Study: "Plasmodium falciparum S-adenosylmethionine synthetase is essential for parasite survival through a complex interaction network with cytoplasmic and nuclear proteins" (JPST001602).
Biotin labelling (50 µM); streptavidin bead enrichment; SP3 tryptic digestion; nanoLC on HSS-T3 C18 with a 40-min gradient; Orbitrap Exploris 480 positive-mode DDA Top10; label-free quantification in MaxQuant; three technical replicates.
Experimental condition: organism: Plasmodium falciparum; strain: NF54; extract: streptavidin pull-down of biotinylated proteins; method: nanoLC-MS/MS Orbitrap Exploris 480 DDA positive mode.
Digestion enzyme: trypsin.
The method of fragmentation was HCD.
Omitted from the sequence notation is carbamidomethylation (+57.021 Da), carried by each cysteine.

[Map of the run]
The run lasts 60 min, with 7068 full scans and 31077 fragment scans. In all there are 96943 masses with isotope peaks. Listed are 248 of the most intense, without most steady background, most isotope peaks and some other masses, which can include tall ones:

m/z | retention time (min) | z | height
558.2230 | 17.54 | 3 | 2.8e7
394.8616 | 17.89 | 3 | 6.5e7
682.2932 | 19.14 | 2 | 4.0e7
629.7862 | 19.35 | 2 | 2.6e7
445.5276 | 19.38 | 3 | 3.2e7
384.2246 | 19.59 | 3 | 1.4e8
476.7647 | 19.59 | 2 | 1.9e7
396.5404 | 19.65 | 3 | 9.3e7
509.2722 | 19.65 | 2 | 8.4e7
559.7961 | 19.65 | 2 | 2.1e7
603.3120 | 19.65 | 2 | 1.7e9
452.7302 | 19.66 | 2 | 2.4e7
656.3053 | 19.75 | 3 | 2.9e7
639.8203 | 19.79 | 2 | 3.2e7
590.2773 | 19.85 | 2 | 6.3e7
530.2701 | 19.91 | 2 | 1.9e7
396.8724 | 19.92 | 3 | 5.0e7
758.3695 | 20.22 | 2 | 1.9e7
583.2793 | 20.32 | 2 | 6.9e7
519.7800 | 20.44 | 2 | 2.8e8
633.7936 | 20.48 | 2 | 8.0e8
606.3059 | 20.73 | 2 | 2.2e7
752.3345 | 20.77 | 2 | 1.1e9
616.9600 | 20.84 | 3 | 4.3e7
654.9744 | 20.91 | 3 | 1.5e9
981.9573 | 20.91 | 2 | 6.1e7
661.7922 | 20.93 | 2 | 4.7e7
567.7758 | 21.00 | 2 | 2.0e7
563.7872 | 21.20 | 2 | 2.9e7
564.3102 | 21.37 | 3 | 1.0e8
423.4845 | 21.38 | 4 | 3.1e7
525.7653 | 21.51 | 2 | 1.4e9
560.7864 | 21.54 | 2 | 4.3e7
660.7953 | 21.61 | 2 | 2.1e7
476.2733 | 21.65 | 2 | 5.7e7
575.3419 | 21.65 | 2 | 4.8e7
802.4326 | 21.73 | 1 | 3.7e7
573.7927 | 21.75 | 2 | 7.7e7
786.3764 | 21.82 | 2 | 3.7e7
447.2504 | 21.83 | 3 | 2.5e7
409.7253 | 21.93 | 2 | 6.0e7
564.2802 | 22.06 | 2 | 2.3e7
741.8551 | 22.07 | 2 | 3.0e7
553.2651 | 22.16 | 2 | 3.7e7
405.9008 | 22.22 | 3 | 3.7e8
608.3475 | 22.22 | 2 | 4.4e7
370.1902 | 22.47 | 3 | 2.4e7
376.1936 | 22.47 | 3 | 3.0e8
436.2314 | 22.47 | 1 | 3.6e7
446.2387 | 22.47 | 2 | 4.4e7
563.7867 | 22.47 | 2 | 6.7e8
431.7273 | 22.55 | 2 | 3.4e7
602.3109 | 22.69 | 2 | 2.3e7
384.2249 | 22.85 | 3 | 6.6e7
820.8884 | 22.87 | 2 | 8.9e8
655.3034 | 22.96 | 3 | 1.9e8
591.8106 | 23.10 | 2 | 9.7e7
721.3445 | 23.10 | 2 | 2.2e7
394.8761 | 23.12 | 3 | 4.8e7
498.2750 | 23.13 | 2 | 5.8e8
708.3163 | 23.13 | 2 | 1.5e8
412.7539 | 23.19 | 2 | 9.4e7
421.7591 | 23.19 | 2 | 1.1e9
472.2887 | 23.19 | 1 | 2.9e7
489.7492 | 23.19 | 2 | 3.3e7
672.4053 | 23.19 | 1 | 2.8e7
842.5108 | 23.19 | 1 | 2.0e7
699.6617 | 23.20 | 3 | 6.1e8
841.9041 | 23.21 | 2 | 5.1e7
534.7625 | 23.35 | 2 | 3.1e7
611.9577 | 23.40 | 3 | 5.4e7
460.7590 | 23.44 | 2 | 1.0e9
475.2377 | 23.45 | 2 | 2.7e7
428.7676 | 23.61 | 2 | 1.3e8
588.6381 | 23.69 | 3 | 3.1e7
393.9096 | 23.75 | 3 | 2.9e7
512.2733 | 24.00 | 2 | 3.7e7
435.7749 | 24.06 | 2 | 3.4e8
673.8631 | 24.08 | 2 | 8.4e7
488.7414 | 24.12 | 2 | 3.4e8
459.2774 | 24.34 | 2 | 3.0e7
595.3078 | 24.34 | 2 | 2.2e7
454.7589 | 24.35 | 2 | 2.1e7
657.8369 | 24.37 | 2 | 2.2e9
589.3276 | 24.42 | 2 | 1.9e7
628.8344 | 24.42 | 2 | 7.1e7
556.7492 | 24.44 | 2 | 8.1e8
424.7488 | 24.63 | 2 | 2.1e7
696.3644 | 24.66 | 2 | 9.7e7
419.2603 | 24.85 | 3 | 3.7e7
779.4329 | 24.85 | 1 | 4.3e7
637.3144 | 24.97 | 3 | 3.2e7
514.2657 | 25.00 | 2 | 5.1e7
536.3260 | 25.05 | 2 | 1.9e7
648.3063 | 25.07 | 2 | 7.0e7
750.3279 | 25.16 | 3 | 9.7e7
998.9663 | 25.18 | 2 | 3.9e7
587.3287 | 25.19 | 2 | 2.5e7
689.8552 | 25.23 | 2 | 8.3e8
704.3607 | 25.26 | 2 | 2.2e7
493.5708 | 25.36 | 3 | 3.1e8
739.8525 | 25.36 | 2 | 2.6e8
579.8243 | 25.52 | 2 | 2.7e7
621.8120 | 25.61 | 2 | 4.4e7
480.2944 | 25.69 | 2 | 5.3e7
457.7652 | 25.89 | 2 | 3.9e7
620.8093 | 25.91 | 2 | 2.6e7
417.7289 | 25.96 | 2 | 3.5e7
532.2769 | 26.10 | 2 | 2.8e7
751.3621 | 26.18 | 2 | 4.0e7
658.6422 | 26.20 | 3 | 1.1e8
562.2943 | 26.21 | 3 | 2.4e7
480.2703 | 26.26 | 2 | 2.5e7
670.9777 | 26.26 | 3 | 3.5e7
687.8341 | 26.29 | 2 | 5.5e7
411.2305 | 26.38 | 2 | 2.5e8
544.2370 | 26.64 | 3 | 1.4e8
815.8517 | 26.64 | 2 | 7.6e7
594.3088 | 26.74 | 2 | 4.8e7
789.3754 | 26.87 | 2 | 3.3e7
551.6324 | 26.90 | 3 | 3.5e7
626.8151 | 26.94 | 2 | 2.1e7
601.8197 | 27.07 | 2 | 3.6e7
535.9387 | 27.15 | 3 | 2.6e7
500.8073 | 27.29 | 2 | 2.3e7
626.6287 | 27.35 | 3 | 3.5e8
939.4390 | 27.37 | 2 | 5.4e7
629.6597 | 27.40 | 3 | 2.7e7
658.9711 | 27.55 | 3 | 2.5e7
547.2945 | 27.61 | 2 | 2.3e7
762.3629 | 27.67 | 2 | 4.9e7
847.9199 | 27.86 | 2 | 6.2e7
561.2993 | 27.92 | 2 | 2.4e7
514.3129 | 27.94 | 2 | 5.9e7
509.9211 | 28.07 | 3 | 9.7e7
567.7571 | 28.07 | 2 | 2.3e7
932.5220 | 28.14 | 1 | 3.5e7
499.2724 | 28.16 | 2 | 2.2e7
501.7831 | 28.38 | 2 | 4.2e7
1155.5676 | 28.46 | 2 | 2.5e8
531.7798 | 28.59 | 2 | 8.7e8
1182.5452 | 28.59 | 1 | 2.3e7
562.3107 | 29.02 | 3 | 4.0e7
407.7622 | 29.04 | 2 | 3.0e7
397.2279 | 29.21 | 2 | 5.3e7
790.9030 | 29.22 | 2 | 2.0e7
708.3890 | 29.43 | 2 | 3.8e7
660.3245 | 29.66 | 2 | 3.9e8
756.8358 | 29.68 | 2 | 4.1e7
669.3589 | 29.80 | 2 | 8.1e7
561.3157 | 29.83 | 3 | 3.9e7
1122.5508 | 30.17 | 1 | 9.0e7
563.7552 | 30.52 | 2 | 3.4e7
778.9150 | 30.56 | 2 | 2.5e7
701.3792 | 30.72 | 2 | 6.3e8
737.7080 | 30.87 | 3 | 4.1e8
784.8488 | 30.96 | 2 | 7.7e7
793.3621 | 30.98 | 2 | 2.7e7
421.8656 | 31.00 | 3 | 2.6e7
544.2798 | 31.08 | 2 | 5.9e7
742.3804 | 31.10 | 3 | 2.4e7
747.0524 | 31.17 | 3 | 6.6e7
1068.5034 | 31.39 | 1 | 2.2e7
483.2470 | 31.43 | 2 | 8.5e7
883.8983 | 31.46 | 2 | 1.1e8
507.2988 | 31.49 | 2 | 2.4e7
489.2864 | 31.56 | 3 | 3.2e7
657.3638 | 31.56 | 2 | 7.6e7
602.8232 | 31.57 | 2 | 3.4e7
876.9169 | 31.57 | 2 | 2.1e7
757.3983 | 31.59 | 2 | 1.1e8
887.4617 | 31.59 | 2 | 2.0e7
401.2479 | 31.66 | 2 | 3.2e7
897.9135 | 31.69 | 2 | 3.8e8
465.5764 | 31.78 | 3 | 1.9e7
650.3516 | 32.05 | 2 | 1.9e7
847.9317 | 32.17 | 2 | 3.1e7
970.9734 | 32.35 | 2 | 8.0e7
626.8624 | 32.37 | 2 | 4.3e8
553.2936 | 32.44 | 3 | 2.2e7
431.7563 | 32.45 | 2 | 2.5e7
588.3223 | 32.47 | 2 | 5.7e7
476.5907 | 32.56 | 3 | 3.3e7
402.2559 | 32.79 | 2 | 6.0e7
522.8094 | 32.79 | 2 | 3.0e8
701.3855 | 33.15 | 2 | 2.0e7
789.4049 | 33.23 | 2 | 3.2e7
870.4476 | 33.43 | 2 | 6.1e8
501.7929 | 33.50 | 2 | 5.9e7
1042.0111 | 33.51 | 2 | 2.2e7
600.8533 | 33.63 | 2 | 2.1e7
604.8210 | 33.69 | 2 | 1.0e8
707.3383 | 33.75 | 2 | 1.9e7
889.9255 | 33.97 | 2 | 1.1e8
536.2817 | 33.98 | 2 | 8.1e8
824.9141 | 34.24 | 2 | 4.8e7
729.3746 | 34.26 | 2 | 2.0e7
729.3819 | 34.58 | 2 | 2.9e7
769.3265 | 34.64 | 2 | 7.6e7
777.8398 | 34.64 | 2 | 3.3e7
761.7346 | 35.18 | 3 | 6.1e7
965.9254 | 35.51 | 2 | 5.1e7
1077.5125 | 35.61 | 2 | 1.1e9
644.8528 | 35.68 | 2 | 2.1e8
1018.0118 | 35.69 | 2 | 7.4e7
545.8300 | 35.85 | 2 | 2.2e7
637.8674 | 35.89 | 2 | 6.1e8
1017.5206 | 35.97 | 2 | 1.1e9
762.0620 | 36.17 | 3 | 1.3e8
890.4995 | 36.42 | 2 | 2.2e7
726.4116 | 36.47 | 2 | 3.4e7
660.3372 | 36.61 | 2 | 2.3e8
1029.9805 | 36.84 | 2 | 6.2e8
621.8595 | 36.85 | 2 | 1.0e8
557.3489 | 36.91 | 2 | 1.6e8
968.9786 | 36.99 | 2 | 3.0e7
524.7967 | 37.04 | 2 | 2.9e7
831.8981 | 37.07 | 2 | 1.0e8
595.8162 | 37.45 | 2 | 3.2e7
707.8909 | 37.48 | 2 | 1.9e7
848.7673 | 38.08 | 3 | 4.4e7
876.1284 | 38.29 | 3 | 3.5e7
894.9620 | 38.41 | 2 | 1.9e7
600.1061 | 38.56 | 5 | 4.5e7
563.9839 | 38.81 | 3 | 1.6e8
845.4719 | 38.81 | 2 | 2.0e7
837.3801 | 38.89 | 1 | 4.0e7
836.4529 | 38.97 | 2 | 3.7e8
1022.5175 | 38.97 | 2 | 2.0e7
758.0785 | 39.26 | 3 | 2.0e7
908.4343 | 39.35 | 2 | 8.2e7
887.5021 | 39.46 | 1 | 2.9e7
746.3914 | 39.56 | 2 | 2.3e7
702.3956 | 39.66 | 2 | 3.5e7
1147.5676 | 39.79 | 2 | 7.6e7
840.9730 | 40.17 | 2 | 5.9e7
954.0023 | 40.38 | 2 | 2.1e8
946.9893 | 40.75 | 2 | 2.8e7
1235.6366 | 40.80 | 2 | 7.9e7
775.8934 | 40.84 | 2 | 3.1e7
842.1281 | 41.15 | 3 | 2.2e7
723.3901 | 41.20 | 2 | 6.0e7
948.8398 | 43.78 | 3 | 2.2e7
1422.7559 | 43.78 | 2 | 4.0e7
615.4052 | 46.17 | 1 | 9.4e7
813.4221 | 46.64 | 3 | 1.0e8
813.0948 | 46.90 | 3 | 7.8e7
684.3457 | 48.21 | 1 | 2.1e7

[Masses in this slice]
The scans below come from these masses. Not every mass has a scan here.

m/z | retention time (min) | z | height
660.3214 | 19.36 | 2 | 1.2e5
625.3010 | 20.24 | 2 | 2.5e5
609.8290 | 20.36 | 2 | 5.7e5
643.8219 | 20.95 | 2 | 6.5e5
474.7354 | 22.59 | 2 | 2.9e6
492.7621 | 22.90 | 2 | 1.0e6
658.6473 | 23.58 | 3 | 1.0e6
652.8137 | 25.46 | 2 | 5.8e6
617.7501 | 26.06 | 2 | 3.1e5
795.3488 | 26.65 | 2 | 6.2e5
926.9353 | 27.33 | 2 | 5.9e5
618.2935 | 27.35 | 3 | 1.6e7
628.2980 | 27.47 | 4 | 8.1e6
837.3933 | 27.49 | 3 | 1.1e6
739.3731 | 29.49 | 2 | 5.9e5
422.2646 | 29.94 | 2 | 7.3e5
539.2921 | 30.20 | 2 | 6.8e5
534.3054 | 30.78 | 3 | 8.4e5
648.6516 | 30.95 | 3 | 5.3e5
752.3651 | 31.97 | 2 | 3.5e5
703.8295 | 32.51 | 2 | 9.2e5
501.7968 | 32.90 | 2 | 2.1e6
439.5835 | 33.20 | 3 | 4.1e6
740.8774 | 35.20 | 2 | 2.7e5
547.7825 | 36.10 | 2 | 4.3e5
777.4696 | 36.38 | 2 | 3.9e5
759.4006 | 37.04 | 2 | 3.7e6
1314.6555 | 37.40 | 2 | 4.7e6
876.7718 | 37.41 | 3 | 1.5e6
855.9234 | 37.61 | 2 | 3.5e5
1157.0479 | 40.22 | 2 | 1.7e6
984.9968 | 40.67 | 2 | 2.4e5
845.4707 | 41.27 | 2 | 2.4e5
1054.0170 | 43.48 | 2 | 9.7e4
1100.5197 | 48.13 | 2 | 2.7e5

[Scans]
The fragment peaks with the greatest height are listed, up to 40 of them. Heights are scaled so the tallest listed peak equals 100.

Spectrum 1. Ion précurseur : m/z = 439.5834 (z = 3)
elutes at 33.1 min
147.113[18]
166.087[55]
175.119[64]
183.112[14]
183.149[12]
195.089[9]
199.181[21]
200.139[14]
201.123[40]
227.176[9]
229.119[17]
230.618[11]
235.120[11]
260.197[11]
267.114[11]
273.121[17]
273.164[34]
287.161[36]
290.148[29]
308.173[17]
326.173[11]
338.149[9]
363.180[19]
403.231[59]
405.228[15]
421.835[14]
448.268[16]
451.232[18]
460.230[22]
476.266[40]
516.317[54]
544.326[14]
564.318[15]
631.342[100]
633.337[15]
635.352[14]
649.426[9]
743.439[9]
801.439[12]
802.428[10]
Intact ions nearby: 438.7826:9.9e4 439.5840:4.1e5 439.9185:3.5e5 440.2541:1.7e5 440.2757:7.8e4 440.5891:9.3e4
Peak labels: 175.119 y1+, 290.148 y2+, 403.231 y3+, 516.317 y4+, 631.342 y5+, 363.180 b4+, 476.266 b5+, 287.161 b6++, 801.439 b8+, 273.121 y2-NH3+, 448.268 a5+, 195.089 internal HG, 199.181 internal LL-CO, 201.123 internal LD-CO, 227.176 internal LL, 229.119 internal LD, 235.120 internal PH, 308.173 internal HGI, 326.173 internal PLD, 405.228 internal PHGI
Sequence: APHGIPLDLLDR (almost certain, 99%)

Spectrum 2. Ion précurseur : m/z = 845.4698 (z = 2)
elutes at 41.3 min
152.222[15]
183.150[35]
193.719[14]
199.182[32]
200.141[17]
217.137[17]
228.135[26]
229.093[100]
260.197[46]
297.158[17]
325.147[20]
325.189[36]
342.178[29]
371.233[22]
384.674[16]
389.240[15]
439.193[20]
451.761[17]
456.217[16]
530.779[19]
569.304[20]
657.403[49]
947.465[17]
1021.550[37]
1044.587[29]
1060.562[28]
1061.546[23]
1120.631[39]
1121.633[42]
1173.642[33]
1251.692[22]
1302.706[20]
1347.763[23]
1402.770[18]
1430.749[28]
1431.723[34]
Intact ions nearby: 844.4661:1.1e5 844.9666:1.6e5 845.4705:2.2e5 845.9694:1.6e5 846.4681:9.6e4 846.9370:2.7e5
Peak labels: 260.197 y2+, 389.240 y3+, 1021.550 y9+, 1120.631 y10+, 1347.763 y12+, 229.093 b2+, 342.178 b3+, 456.217 b4+, 569.304 b5+, 371.233 y3-H2O+, 325.147 b3-NH3+, 439.193 b4-NH3+, 200.141 internal NI-CO, 228.135 internal NI, 1121.633 y10+ isotope
Sequence: NNINIVTFADVVEIK at M+1 (almost certain, 99%)

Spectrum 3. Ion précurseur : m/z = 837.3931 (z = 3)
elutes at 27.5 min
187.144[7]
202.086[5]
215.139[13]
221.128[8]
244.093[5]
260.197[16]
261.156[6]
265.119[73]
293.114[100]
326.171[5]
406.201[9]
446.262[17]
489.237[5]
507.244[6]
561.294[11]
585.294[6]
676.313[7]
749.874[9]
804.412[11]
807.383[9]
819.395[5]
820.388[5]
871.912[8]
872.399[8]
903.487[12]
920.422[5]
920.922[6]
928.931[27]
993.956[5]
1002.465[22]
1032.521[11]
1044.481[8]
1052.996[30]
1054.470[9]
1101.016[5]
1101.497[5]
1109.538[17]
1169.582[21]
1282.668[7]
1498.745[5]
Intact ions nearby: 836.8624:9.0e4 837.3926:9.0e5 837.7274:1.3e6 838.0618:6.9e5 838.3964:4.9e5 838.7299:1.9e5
Peak labels: 260.197 y2+, 446.262 y4+, 561.294 y5+, 676.313 y6+, 804.412 y7+, 903.487 y8+, 1032.521 y9+, 1169.582 y10+, 585.294 y10++, 1282.668 y11+, 1498.745 y13+, 749.874 y13++, 807.383 y14++, 871.912 y15++, 928.931 y16++, 1002.465 y17++, 1052.996 y18++, 1109.538 y19++, 293.114 b2+, 406.201 b3+, 507.244 b4+, 920.422 y16-NH3++, 993.956 y17-NH3++, 1044.481 y18-NH3++, 1101.016 y19-NH3++, 489.237 b4-H2O+, 265.119 a2+, 187.144 internal LT-CO, 215.139 internal LT, 244.093 internal NE, 920.922 y16-NH3++ isotope
Sequence: YELTFNEDSEIHEVKDDGEIK (almost certain, 99%)

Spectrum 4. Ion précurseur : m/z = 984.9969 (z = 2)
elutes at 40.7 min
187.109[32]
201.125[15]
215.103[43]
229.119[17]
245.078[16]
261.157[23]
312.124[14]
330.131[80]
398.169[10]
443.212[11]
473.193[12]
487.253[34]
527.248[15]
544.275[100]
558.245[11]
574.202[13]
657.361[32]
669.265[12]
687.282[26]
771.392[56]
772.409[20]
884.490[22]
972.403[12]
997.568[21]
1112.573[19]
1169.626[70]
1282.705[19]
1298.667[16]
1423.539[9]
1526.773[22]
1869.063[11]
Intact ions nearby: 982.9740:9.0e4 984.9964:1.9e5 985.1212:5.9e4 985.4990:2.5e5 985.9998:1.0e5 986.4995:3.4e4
Peak labels: 261.157 y2+, 487.253 y4+, 544.275 y5+, 657.361 y6+, 771.392 y7+, 884.490 y8+, 997.568 y9+, 1169.626 y11+, 1282.705 y12+, 1526.773 y14+, 215.103 b2+, 330.131 b3+, 443.212 b4+, 558.245 b5+, 687.282 b6+, 972.403 b9+, 527.248 y5-NH3+, 312.124 b3-H2O+, 669.265 b6-H2O+, 187.109 a2+, 201.125 internal DI-CO, 229.119 internal DI, 245.078 internal DE, 398.169 internal GPEN, 473.193 internal DIDE
Sequence: DVDIDELGDIINIGPENK (almost certain, 99%)

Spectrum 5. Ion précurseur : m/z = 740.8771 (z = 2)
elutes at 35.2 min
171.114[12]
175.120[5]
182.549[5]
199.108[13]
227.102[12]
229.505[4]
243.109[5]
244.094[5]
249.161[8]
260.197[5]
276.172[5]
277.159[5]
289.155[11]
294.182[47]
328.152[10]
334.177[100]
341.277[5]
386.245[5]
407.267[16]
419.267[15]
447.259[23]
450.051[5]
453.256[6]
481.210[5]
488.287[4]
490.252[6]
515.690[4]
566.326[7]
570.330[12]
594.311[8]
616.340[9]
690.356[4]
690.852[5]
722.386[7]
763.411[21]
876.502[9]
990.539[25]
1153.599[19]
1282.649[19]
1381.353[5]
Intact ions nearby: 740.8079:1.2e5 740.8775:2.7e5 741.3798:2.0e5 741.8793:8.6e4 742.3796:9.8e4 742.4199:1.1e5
Peak labels: 175.120 y1+, 488.287 y4+, 616.340 y5+, 763.411 y6+, 876.502 y7+, 990.539 y8+, 1153.599 y9+, 1282.649 y10+, 690.356 y11++, 199.108 b2+, 328.152 b3+, 171.114 a2+, 690.852 y11++ isotope
Sequence: TPEYNLFQEALR (almost certain, 99%)

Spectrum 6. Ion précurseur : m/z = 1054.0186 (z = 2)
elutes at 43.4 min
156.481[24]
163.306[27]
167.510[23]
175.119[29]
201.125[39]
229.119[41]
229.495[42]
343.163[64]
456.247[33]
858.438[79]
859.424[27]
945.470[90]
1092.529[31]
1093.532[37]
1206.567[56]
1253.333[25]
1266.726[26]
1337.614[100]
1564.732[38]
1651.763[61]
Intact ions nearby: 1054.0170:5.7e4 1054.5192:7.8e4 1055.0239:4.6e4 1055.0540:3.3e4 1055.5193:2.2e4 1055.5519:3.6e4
Peak labels: 175.119 y1+, 858.438 y7+, 945.470 y8+, 1092.529 y9+, 1206.567 y10+, 1337.614 y11+, 1564.732 y13+, 1651.763 y14+, 229.119 b2+, 343.163 b3+, 456.247 b4+, 201.125 a2+, 1093.532 y9+ isotope
Sequence: DINLSNIMNFSPLTNEER (almost certain, 99%)

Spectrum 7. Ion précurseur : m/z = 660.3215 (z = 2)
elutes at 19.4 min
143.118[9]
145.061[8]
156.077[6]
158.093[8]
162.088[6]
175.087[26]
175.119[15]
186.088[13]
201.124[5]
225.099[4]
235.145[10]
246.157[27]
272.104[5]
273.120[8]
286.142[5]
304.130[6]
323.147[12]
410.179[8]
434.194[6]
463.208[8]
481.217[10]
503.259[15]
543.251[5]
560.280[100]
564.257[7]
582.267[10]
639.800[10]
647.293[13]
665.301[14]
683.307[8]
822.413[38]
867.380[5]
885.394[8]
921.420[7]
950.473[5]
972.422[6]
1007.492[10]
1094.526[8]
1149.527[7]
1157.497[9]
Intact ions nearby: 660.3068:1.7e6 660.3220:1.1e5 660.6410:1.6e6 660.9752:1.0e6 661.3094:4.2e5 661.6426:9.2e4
Peak labels: 921.420 y8+, 1149.527 y10+, 286.142 b3+, 143.118 a2+
Sequence: GLDIDDSEEAKK (about even, 50%)

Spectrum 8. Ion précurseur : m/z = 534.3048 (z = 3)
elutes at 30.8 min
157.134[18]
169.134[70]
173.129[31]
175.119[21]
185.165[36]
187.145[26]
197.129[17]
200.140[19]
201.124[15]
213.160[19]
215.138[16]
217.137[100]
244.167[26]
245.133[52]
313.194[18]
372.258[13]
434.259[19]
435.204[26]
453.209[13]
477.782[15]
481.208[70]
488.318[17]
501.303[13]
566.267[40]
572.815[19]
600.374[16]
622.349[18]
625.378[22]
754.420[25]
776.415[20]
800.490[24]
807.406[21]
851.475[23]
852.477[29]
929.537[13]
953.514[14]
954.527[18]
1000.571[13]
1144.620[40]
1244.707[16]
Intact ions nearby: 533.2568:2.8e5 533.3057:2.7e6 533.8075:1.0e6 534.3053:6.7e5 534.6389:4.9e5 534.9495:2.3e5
Peak labels: 244.167 y2+, 372.258 y3+, 501.303 y4+, 600.374 y5+, 800.490 y7+, 929.537 y8+, 1000.571 y9+, 1144.620 y11+, 572.815 y11++, 622.349 y12++, 245.133 b2+, 217.137 a2+
Sequence: IMLVGSAESLVEKPK (almost certain, 99%)

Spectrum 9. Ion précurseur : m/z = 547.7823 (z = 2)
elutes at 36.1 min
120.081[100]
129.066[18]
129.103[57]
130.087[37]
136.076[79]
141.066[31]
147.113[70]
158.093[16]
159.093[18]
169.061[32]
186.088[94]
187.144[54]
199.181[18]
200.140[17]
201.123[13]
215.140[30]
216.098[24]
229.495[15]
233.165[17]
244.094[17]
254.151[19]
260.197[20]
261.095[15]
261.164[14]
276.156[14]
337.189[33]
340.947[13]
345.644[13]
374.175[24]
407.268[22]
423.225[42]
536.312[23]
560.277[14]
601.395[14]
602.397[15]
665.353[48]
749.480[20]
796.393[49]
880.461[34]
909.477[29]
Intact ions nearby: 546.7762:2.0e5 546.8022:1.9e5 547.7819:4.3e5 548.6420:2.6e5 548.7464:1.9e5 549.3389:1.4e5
Peak labels: 147.113 y1+, 276.156 y2+, 423.225 y3+, 536.312 y4+, 665.353 y5+, 796.393 y6+, 909.477 y7+, 186.088 b2+, 129.103 y1-H2O+, 130.087 y1-NH3+, 169.061 b2-NH3+, 158.093 a2+, 374.175 internal LME, 120.081 immonium F
Sequence: ANLMEIFEK (almost certain, 99%)

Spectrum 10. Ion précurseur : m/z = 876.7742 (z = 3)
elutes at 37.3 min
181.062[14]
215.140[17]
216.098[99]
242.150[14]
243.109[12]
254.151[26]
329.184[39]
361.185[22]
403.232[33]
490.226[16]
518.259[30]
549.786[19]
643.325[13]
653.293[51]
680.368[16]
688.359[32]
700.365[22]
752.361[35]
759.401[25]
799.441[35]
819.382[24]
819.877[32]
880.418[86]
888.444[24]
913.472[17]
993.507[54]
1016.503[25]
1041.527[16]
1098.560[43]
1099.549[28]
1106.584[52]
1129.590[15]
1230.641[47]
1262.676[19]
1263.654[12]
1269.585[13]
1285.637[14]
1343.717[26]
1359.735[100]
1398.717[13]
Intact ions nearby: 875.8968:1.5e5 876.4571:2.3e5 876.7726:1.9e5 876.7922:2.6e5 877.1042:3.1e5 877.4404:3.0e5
Peak labels: 361.185 y3+, 490.226 y4+, 653.293 y5+, 752.361 y6+, 880.418 y7+, 993.507 y8+, 1106.584 y9+, 1262.676 y11+, 1359.735 y12+, 680.368 y12++, 216.098 b2+, 329.184 b3+, 1269.585 b11+, 242.150 internal QI, 243.109 internal NQ, 254.151 internal PGV
Sequence: SQIFTTYADNQPGVLIQVYEGER (almost certain, 99%)

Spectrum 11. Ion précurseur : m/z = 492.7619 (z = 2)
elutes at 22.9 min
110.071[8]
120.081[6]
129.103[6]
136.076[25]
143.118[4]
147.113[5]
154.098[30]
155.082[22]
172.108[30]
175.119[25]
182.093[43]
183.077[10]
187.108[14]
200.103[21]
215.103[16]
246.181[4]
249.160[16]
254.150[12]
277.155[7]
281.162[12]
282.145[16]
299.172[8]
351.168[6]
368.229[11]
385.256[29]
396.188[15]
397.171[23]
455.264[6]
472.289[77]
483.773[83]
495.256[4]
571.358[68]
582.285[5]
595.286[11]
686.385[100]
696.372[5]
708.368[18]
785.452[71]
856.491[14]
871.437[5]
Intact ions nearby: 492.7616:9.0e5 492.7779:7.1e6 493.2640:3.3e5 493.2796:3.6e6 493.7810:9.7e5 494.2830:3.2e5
Peak labels: 175.119 y1+, 595.286 y4+, 708.368 y5+, 871.437 y6+, 277.155 b2+, 249.160 a2+, 136.076 immonium Y
Sequence: LYIYQER (more likely than not, 80%)

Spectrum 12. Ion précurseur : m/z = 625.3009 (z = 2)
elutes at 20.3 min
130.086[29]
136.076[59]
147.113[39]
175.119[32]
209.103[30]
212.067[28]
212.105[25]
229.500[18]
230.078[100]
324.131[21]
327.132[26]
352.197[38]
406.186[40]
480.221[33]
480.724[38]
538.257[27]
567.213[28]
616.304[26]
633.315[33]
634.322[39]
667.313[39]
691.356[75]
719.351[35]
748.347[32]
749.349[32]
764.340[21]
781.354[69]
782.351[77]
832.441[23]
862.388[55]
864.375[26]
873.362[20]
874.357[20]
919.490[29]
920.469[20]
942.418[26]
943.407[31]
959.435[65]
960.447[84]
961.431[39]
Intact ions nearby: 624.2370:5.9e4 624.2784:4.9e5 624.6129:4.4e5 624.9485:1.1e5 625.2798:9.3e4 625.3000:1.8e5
Peak labels: 147.113 y1+, 719.351 y6+, 832.441 y7+, 919.490 y8+, 230.078 b2+, 130.086 y1-NH3+, 212.067 b2-H2O+, 616.304 prec-H2O++
Sequence: DNTSLNEELSK (almost certain, 99%)
Likely interfering peptide: TLHADENMPNDNICAR (3+, m/z 624.28): 175.119 y1+, 352.197 b3+, 406.186 y3+, 633.315 y5+, 862.388 y7+, 959.435 y8+

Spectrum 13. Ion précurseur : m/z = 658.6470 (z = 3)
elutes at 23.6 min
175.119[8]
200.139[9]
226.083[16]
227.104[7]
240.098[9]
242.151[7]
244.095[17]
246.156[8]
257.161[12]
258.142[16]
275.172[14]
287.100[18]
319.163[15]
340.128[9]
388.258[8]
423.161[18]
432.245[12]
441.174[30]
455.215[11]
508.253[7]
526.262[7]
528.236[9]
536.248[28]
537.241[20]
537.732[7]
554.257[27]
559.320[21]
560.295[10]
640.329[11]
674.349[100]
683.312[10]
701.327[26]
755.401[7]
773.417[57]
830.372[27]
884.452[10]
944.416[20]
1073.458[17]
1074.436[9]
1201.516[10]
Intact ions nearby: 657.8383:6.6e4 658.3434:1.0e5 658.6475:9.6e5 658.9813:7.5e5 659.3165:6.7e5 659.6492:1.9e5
Peak labels: 275.172 y2+, 388.258 y3+, 559.320 y5+, 674.349 y6+, 773.417 y7+, 340.128 b3+, 441.174 b4+, 554.257 b5+, 701.327 b6+, 830.372 b7+, 944.416 b8+, 1073.458 b9+, 1201.516 b10+, 257.161 y2-H2O+, 258.142 y2-NH3+, 884.452 y8-NH3+, 423.161 b4-H2O+, 536.248 b5-H2O+, 683.312 b6-H2O+, 526.262 a5+, 226.083 internal EN-H2O, 242.151 internal IQ, 244.095 internal EN, 287.100 internal N(+0.98)GN
Sequence: DSHTIFENEQVN(+0.98)GNIQK (highly likely, 95%)

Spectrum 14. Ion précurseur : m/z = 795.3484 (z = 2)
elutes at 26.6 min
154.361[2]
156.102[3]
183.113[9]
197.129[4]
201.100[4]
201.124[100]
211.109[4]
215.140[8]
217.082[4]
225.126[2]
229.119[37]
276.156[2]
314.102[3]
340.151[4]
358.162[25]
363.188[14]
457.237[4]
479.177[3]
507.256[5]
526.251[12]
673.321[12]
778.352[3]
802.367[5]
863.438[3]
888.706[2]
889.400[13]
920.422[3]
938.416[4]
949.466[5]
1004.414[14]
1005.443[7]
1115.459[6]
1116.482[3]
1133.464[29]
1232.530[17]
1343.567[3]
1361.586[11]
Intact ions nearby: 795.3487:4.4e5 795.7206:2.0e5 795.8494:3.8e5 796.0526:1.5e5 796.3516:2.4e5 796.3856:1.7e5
Peak labels: 276.156 y2+, 363.188 y3+, 526.251 y4+, 673.321 y5+, 802.367 y6+, 889.400 y7+, 1004.414 y8+, 1133.464 y9+, 1232.530 y10+, 1361.586 y11+, 229.119 b2+, 358.162 b3+, 457.237 b4+, 1115.459 y9-H2O+, 1343.567 y11-H2O+, 211.109 b2-H2O+, 340.151 b3-H2O+, 201.124 a2+, 217.082 internal SE, 479.177 internal DSEF
Sequence: DIEVEDSEFYSEK (almost certain, 99%)

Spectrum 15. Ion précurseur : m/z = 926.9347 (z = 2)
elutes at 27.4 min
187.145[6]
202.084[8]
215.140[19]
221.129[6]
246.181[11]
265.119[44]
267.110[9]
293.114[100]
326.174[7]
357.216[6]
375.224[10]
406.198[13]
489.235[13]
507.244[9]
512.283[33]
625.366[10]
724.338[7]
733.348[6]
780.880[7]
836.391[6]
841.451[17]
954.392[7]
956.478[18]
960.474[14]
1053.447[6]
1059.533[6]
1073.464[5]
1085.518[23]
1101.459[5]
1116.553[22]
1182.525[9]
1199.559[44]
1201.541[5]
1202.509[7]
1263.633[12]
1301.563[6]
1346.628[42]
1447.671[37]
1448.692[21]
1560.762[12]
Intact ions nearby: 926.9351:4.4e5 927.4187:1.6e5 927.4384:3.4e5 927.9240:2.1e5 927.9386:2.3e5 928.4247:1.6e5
Against scan 3, this peptide measures about 657.30 Da lighter. Recurring here: that scan's b2+, b3+ and b4+. Moved by the same mass: that scan's y8+ to 246.181 (y2+ here), y9+ to 375.224 (y3+ here), y10+ to 512.283 (y4+ here), y11+ to 625.366 (y5+ here), y13+ to 841.451 (y7+ here).
Peak labels: 246.181 y2+, 375.224 y3+, 512.283 y4+, 625.366 y5+, 841.451 y7+, 956.478 y8+, 1085.518 y9+, 1199.559 y10+, 1346.628 y11+, 1447.671 y12+, 724.338 y12++, 1560.762 y13+, 780.880 y13++, 293.114 b2+, 406.198 b3+, 507.244 b4+, 357.216 y3-H2O+, 1182.525 y10-NH3+, 836.391 y14-H2O++, 489.235 b4-H2O+, 265.119 a2+, 187.145 internal LT-CO, 215.140 internal LT, 267.110 internal HE
Sequence: YELTFNEDSEIHEVK (almost certain, 99%)

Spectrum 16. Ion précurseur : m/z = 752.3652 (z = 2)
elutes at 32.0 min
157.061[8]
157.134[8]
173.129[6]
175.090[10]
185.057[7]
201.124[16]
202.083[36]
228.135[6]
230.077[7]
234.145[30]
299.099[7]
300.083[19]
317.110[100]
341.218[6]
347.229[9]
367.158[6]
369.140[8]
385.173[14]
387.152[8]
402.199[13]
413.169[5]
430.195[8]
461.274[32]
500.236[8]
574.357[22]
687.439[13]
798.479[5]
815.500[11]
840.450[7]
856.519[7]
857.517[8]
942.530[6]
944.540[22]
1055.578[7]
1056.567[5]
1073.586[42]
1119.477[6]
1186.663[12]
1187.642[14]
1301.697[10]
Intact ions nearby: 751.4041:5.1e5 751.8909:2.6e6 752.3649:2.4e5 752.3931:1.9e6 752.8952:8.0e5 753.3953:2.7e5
Peak labels: 1119.477 y9+, 413.169 y7-NH3++, 157.134 a2+
Sequence: AISIYNMSFNDTK (about even, 60%)

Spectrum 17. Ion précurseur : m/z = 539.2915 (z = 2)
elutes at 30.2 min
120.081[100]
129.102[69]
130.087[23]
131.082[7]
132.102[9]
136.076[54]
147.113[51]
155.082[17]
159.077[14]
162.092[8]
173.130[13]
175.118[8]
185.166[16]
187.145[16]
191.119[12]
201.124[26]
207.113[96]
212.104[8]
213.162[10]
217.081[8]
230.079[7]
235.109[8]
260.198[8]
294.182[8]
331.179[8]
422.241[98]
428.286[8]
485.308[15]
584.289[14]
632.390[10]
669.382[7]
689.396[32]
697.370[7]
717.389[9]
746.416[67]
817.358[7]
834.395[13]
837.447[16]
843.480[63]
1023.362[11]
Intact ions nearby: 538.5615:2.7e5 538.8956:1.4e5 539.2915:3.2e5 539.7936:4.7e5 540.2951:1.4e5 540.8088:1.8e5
Peak labels: 147.113 y1+, 260.198 y2+, 428.286 y4+, 485.308 y5+, 689.396 y7+, 746.416 y8+, 843.480 y9+, 422.241 y9++, 235.109 b2+, 129.102 y1-H2O+, 130.087 y1-NH3+, 207.113 a2+, 155.082 internal PG, 212.104 internal PGG, 120.081 immonium F
Sequence: SFPGGFGPAIK (almost certain, 99%)

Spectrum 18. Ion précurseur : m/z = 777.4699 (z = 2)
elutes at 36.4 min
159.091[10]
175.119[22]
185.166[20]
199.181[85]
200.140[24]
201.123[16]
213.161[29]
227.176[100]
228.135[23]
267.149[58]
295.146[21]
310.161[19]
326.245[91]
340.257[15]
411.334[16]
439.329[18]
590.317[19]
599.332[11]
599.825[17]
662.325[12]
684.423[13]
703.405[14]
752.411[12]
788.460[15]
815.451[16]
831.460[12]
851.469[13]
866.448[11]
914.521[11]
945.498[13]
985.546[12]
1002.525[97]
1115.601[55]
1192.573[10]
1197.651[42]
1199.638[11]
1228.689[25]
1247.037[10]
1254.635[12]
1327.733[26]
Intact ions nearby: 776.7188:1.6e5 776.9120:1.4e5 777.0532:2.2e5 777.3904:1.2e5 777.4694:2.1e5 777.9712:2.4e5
Peak labels: 590.317 y5+, 703.405 y6+, 831.460 y7+, 945.498 y8+, 1002.525 y9+, 1115.601 y10+, 1228.689 y11+, 227.176 b2+, 326.245 b3+, 439.329 b4+, 199.181 a2+, 411.334 a4+, 185.166 internal IV-CO, 200.140 internal IN-CO, 213.161 internal IV, 228.135 internal IN
Sequence: LIVLLGNQINSEIK (almost certain, 99%)

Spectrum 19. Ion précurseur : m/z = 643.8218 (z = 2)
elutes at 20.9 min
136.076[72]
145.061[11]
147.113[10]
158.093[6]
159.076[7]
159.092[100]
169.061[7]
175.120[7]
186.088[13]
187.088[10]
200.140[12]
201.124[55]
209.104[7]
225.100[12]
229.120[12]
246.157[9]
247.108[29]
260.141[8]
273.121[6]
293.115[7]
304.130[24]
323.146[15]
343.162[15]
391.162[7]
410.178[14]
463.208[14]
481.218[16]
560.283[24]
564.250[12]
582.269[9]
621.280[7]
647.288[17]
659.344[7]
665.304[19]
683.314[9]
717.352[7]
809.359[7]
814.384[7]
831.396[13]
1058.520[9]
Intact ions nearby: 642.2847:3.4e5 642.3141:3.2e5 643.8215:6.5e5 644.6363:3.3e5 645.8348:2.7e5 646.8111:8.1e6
Peak labels: 147.113 y1+, 717.352 y6+, 831.396 y7+, 1058.520 y9+, 229.120 b2+, 343.162 b3+, 201.124 a2+
Sequence: DINLNNNN(+0.98)NIK (less likely, 25%); DINLNNN(+0.98)NNIK (less likely, 25%); DINLNN(+0.98)NNNIK (less likely, 20%); DINLNNNNN(+0.98)IK (less likely, 10%)

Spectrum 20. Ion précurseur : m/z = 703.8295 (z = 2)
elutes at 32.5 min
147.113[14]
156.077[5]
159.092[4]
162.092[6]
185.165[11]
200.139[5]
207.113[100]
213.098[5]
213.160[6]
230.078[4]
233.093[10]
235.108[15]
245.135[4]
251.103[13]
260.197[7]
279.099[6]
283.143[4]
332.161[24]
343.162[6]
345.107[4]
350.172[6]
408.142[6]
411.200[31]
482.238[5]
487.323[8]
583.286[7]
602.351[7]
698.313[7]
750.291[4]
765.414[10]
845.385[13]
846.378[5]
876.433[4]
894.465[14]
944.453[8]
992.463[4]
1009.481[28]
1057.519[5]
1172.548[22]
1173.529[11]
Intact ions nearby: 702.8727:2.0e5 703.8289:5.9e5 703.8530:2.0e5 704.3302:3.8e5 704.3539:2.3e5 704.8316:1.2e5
Peak labels: 147.113 y1+, 260.197 y2+, 487.323 y4+, 602.351 y5+, 765.414 y6+, 894.465 y7+, 1009.481 y8+, 1172.548 y9+, 235.108 b2+, 992.463 y8-NH3+, 207.113 a2+, 230.078 internal DN, 251.103 internal YD-CO, 279.099 internal YD, 343.162 internal DNL, 408.142 internal YDE
Sequence: SFYDEYDNLIK (almost certain, 99%)

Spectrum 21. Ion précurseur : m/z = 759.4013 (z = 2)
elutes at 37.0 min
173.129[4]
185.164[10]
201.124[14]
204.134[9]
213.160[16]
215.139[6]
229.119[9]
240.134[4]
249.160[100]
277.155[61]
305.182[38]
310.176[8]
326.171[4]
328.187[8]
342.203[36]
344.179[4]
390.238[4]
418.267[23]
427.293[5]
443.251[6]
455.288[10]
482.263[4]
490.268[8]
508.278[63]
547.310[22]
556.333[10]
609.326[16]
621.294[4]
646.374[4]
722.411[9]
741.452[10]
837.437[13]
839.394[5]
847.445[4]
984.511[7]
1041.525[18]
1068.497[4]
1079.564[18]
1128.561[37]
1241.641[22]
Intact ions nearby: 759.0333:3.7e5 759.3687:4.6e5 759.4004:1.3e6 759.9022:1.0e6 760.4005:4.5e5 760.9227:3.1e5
Peak labels: 310.176 y2+, 508.278 y4+, 609.326 y5+, 722.411 y6+, 837.437 y7+, 984.511 y8+, 1041.525 y9+, 1128.561 y10+, 1241.641 y11+, 277.155 b2+, 390.238 b3+, 490.268 y4-H2O+, 249.160 a2+, 173.129 internal LS-CO, 201.124 internal LS, 215.139 internal LT, 229.119 internal DL
Sequence: LYLSGFDLTPTYK (almost certain, 99%)

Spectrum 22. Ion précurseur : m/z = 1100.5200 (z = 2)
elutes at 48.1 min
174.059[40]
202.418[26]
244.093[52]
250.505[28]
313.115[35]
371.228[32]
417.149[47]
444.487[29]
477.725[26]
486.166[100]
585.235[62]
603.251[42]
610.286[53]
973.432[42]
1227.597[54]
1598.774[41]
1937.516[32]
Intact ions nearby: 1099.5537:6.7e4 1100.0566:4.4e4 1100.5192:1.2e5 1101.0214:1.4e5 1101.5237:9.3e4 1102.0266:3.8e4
Peak labels: 610.286 y5+, 1227.597 y10+, 174.059 b1+, 417.149 b3+, 603.251 b5+, 973.432 b8+, 486.166 b4-H2O+, 585.235 b5-H2O+, 244.093 internal NE
Sequence: (+42.01)-MNESVEQLFDELISDFNK (highly likely, 90%)

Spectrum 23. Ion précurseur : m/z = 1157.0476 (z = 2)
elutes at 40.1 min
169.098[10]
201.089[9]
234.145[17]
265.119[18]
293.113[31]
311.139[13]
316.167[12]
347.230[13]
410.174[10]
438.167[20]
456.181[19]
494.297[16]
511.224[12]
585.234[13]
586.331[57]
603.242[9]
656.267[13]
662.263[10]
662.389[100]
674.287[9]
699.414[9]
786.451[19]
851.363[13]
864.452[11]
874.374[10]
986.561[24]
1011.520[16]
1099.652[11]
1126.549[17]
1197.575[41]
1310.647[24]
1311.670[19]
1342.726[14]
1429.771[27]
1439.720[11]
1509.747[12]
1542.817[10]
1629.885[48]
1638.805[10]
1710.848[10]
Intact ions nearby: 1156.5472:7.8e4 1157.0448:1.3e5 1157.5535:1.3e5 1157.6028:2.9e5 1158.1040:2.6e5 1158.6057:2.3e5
Peak labels: -
Sequence: unidentified
A peptide near this m/z would explain some peaks: DINDNISLSNEISLSLPINSR (2+, m/z 1157.60): 586.331 y5+, 699.414 y6+, 786.451 y7+, 986.561 y9+, 1099.652 y10+, 1342.726 y12+, 1429.771 y13+, 1629.885 y15+

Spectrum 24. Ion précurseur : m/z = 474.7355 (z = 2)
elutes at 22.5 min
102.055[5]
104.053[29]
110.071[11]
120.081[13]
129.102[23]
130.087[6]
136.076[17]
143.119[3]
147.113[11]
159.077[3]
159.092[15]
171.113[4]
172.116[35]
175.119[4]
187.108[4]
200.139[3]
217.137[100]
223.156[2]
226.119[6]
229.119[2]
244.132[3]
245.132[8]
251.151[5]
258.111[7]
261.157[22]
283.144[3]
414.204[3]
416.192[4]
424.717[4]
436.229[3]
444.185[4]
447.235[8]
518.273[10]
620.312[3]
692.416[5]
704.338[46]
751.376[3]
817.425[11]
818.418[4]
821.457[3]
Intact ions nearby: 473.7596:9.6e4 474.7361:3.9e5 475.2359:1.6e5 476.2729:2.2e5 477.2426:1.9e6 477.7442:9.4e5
Peak labels: 147.113 y1+, 261.157 y2+, 447.235 y3+, 518.273 y4+, 704.338 y6+, 817.425 y7+, 245.132 b2+, 129.102 y1-H2O+, 130.087 y1-NH3+, 244.132 y2-NH3+, 217.137 a2+, 143.119 internal IG-CO, 171.113 internal IG, 258.111 internal GEA, 102.055 immonium E, 104.053 immonium M, 159.092 immonium W
Sequence: MIGEAWNK (almost certain, 99%)

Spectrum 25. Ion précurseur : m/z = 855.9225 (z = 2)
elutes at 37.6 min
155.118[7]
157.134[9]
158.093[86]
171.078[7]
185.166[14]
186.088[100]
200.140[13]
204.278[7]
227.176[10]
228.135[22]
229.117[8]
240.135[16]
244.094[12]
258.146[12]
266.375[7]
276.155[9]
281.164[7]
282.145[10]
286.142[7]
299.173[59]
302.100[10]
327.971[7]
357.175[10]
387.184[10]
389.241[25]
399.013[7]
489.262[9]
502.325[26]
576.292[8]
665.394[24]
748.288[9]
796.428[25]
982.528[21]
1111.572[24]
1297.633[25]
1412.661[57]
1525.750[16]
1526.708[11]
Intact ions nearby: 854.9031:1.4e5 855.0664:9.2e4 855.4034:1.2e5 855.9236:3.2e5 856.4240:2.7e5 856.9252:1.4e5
Peak labels: 276.155 y2+, 389.241 y3+, 502.325 y4+, 665.394 y5+, 796.428 y6+, 982.528 y8+, 1111.572 y9+, 1297.633 y11+, 1412.661 y12+, 1525.750 y13+, 186.088 b2+, 299.173 b3+, 258.146 y2-H2O+, 281.164 b3-H2O+, 282.145 b3-NH3+, 158.093 a2+, 227.176 internal LL, 229.117 internal ID, 286.142 internal IDG, 302.100 internal DGE, 357.175 internal AIDG
Sequence: NAIDGEESVMYLLEK (almost certain, 99%)

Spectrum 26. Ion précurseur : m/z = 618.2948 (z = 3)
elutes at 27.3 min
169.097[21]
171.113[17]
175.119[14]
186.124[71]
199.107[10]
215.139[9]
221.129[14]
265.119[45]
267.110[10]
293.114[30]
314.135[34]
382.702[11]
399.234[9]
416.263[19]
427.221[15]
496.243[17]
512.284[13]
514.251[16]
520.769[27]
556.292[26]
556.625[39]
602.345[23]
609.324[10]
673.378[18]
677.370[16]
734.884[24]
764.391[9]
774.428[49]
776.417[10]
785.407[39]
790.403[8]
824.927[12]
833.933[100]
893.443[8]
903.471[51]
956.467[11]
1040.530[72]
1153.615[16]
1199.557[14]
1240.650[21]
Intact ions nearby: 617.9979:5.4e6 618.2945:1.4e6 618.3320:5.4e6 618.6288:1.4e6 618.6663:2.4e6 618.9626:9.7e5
Same neutral mass as scan 15, in a different charge state and at about the same time. Shared peaks include scan 15's b2+, y4+, y8+ and y10+.
Peak labels: 512.284 y4+, 956.467 y8+, 1199.557 y10+, 293.114 b2+, 265.119 a2+
Sequence: YELTFNEDSEIHEVK (highly likely, 90%)
Likely interfering peptide: GKPTDLSIHETAWGLAR (3+, m/z 618.00): 175.119 y1+, 186.124 b2+, 416.263 y4+, 602.345 y5+, 673.378 y6+, 774.428 y7+, 903.471 y8+, 1040.530 y9+, 1153.615 y10+, 1240.650 y11+

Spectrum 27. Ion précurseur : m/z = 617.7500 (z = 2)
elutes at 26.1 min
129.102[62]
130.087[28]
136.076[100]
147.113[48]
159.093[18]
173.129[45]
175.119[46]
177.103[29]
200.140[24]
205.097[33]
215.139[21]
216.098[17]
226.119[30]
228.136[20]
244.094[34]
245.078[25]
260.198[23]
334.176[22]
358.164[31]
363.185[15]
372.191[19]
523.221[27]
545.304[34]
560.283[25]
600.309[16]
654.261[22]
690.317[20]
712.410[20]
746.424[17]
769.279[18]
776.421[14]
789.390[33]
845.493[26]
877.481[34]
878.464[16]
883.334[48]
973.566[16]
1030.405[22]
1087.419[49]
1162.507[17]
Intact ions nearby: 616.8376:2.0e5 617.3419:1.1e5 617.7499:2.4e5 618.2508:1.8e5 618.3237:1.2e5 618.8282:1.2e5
Peak labels: 147.113 y1+, 363.185 y3+, 523.221 y4+, 654.261 y5+, 769.279 y6+, 883.334 y7+, 1030.405 y8+, 1087.419 y9+, 205.097 b2+, 129.102 y1-H2O+, 130.087 y1-NH3+, 177.103 a2+
Sequence: FGFNDMCTDK (almost certain, 99%)

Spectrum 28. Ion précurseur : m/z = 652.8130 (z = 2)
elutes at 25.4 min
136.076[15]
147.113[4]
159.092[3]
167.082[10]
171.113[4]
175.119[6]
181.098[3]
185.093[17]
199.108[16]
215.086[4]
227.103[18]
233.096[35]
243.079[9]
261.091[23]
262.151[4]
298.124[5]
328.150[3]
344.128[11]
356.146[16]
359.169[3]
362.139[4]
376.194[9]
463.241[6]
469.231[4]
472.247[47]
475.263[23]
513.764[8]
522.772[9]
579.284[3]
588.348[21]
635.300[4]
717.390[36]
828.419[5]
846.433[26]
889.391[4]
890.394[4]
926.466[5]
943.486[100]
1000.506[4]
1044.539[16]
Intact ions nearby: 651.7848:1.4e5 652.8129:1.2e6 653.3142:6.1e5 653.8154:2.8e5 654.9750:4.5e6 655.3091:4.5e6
Peak labels: 175.119 y1+, 262.151 y2+, 376.194 y3+, 475.263 y4+, 588.348 y5+, 717.390 y6+, 846.433 y7+, 943.486 y8+, 472.247 y8++, 1044.539 y9+, 522.772 y9++, 261.091 b2+, 362.139 b3+, 359.169 y3-NH3+, 828.419 y7-H2O+, 926.466 y8-NH3+, 463.241 y8-H2O++, 513.764 y9-H2O++, 579.284 y10-H2O++, 243.079 b2-H2O+, 344.128 b3-H2O+, 233.096 a2+, 171.113 internal TP-CO, 181.098 internal TP-H2O, 199.108 internal TP, 227.103 internal PE, 328.150 internal TPE, 356.146 internal PEE, 469.231 internal PEEI
Sequence: EMTPEEIVNSR (almost certain, 99%)

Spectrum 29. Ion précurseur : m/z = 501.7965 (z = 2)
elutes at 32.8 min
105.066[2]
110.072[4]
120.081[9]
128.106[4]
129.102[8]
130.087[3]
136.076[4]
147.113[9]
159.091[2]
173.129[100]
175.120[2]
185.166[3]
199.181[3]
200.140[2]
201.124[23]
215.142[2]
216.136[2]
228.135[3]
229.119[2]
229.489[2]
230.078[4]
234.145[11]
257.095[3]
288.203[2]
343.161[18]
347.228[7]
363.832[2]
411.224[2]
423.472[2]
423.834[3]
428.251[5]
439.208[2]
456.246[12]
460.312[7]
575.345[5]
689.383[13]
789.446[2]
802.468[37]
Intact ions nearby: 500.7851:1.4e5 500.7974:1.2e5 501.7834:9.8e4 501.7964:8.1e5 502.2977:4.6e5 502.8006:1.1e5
Peak labels: 147.113 y1+, 234.145 y2+, 347.228 y3+, 460.312 y4+, 575.345 y5+, 689.383 y6+, 802.468 y7+, 201.124 b2+, 428.251 b4+, 129.102 y1-H2O+, 130.087 y1-NH3+, 216.136 y2-H2O+, 411.224 b4-NH3+, 173.129 a2+, 200.140 internal LN-CO, 228.135 internal LN, 229.119 internal DI, 230.078 internal ND, 343.161 internal LND, 456.246 internal ILND
Sequence: SILNDIISK (almost certain, 99%)

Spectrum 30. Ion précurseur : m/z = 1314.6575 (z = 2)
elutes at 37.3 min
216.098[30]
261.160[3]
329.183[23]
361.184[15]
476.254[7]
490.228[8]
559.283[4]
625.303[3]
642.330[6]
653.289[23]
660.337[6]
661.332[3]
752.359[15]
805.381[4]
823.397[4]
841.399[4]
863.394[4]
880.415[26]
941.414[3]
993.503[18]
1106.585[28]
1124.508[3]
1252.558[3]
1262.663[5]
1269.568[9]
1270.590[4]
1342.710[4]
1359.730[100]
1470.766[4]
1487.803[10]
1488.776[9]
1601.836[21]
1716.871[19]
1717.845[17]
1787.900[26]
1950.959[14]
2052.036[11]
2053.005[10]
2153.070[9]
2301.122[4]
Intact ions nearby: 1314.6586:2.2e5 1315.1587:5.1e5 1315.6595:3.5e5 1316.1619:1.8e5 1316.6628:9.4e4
Same neutral mass as scan 10, in a different charge state and at about the same time. The peaks in common include scan 10's y4+, y5+, y6+, y7+, y8+, y9+, y11+ and y12+.
Peak labels: 361.184 y3+, 490.228 y4+, 653.289 y5+, 752.359 y6+, 880.415 y7+, 993.503 y8+, 1106.585 y9+, 1262.663 y11+, 1359.730 y12+, 1487.803 y13+, 1601.836 y14+, 1716.871 y15+, 1787.900 y16+, 1950.959 y17+, 2153.070 y19+, 216.098 b2+, 329.183 b3+, 476.254 b4+, 1269.568 b11+, 863.394 y7-NH3+, 1342.710 y12-NH3+, 1470.766 y13-NH3+, 559.283 b5-H2O+, 660.337 b6-H2O+, 823.397 b7-H2O+, 1252.558 b11-NH3+, 261.160 internal IF
Sequence: SQIFTTYADNQPGVLIQVYEGER (almost certain, 99%)

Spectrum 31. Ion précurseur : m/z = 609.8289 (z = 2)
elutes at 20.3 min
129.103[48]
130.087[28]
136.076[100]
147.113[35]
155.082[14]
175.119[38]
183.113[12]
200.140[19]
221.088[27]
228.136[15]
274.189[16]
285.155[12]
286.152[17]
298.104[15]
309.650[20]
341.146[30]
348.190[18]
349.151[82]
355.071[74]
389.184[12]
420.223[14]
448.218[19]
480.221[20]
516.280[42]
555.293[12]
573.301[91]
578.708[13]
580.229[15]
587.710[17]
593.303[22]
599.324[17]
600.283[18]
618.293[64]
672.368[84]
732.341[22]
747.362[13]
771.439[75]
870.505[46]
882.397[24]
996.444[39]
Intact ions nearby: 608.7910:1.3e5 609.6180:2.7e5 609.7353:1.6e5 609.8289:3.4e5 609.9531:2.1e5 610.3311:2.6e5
Peak labels: 147.113 y1+, 348.190 y4+, 516.280 y6+, 573.301 y7+, 672.368 y8+, 771.439 y9+, 870.505 y10+, 349.151 b3+, 448.218 b4+, 129.103 y1-H2O+, 130.087 y1-NH3+, 555.293 y7-H2O+, 420.223 a4+, 155.082 internal GP, 285.155 internal GQV, 136.076 immonium Y
Sequence: YGQVVVGPAGSGK (almost certain, 99%)
Likely interfering peptide: LNDHISSDNVNPDQMK (3+, m/z 609.62): 228.136 b2+, 480.221 b4+, 593.303 b5+, 618.293 y5+, 732.341 y6+, 882.397 b8+, 996.444 b9+

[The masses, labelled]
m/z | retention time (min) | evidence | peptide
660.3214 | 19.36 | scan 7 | GLDIDDSEEAKK (uncertain)
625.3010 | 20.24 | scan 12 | DNTSLNEELSK
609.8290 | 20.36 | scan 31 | YGQVVVGPAGSGK
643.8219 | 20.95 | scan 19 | DINLNNNN(+0.98)NIK (only a guess)
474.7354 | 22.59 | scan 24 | MIGEAWNK
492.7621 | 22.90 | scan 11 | LYIYQER (uncertain)
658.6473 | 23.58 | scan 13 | DSHTIFENEQVN(+0.98)GNIQK
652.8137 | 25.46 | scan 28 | EMTPEEIVNSR
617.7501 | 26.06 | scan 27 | FGFNDMCTDK
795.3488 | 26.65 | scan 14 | DIEVEDSEFYSEK
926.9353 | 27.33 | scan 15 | YELTFNEDSEIHEVK
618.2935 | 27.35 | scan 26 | YELTFNEDSEIHEVK
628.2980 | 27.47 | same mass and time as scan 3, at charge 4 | YELTFNEDSEIHEVKDDGEIK
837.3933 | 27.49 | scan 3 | YELTFNEDSEIHEVKDDGEIK
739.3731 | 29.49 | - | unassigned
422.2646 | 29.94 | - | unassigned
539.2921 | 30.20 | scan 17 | SFPGGFGPAIK
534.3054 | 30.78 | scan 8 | IMLVGSAESLVEKPK
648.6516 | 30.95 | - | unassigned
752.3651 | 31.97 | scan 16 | AISIYNMSFNDTK (uncertain)
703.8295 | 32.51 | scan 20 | SFYDEYDNLIK
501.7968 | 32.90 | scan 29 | SILNDIISK
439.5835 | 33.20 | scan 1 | APHGIPLDLLDR
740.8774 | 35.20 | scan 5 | TPEYNLFQEALR
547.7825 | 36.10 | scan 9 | ANLMEIFEK
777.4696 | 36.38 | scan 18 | LIVLLGNQINSEIK
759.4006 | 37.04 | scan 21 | LYLSGFDLTPTYK
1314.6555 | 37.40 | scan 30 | SQIFTTYADNQPGVLIQVYEGER
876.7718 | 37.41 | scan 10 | SQIFTTYADNQPGVLIQVYEGER
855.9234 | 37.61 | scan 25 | NAIDGEESVMYLLEK
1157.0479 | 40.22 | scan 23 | unassigned
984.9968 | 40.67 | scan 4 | DVDIDELGDIINIGPENK
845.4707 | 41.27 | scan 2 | NNINIVTFADVVEIK at M+1
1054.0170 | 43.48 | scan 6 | DINLSNIMNFSPLTNEER
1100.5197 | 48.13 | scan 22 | (+42.01)-MNESVEQLFDELISDFNK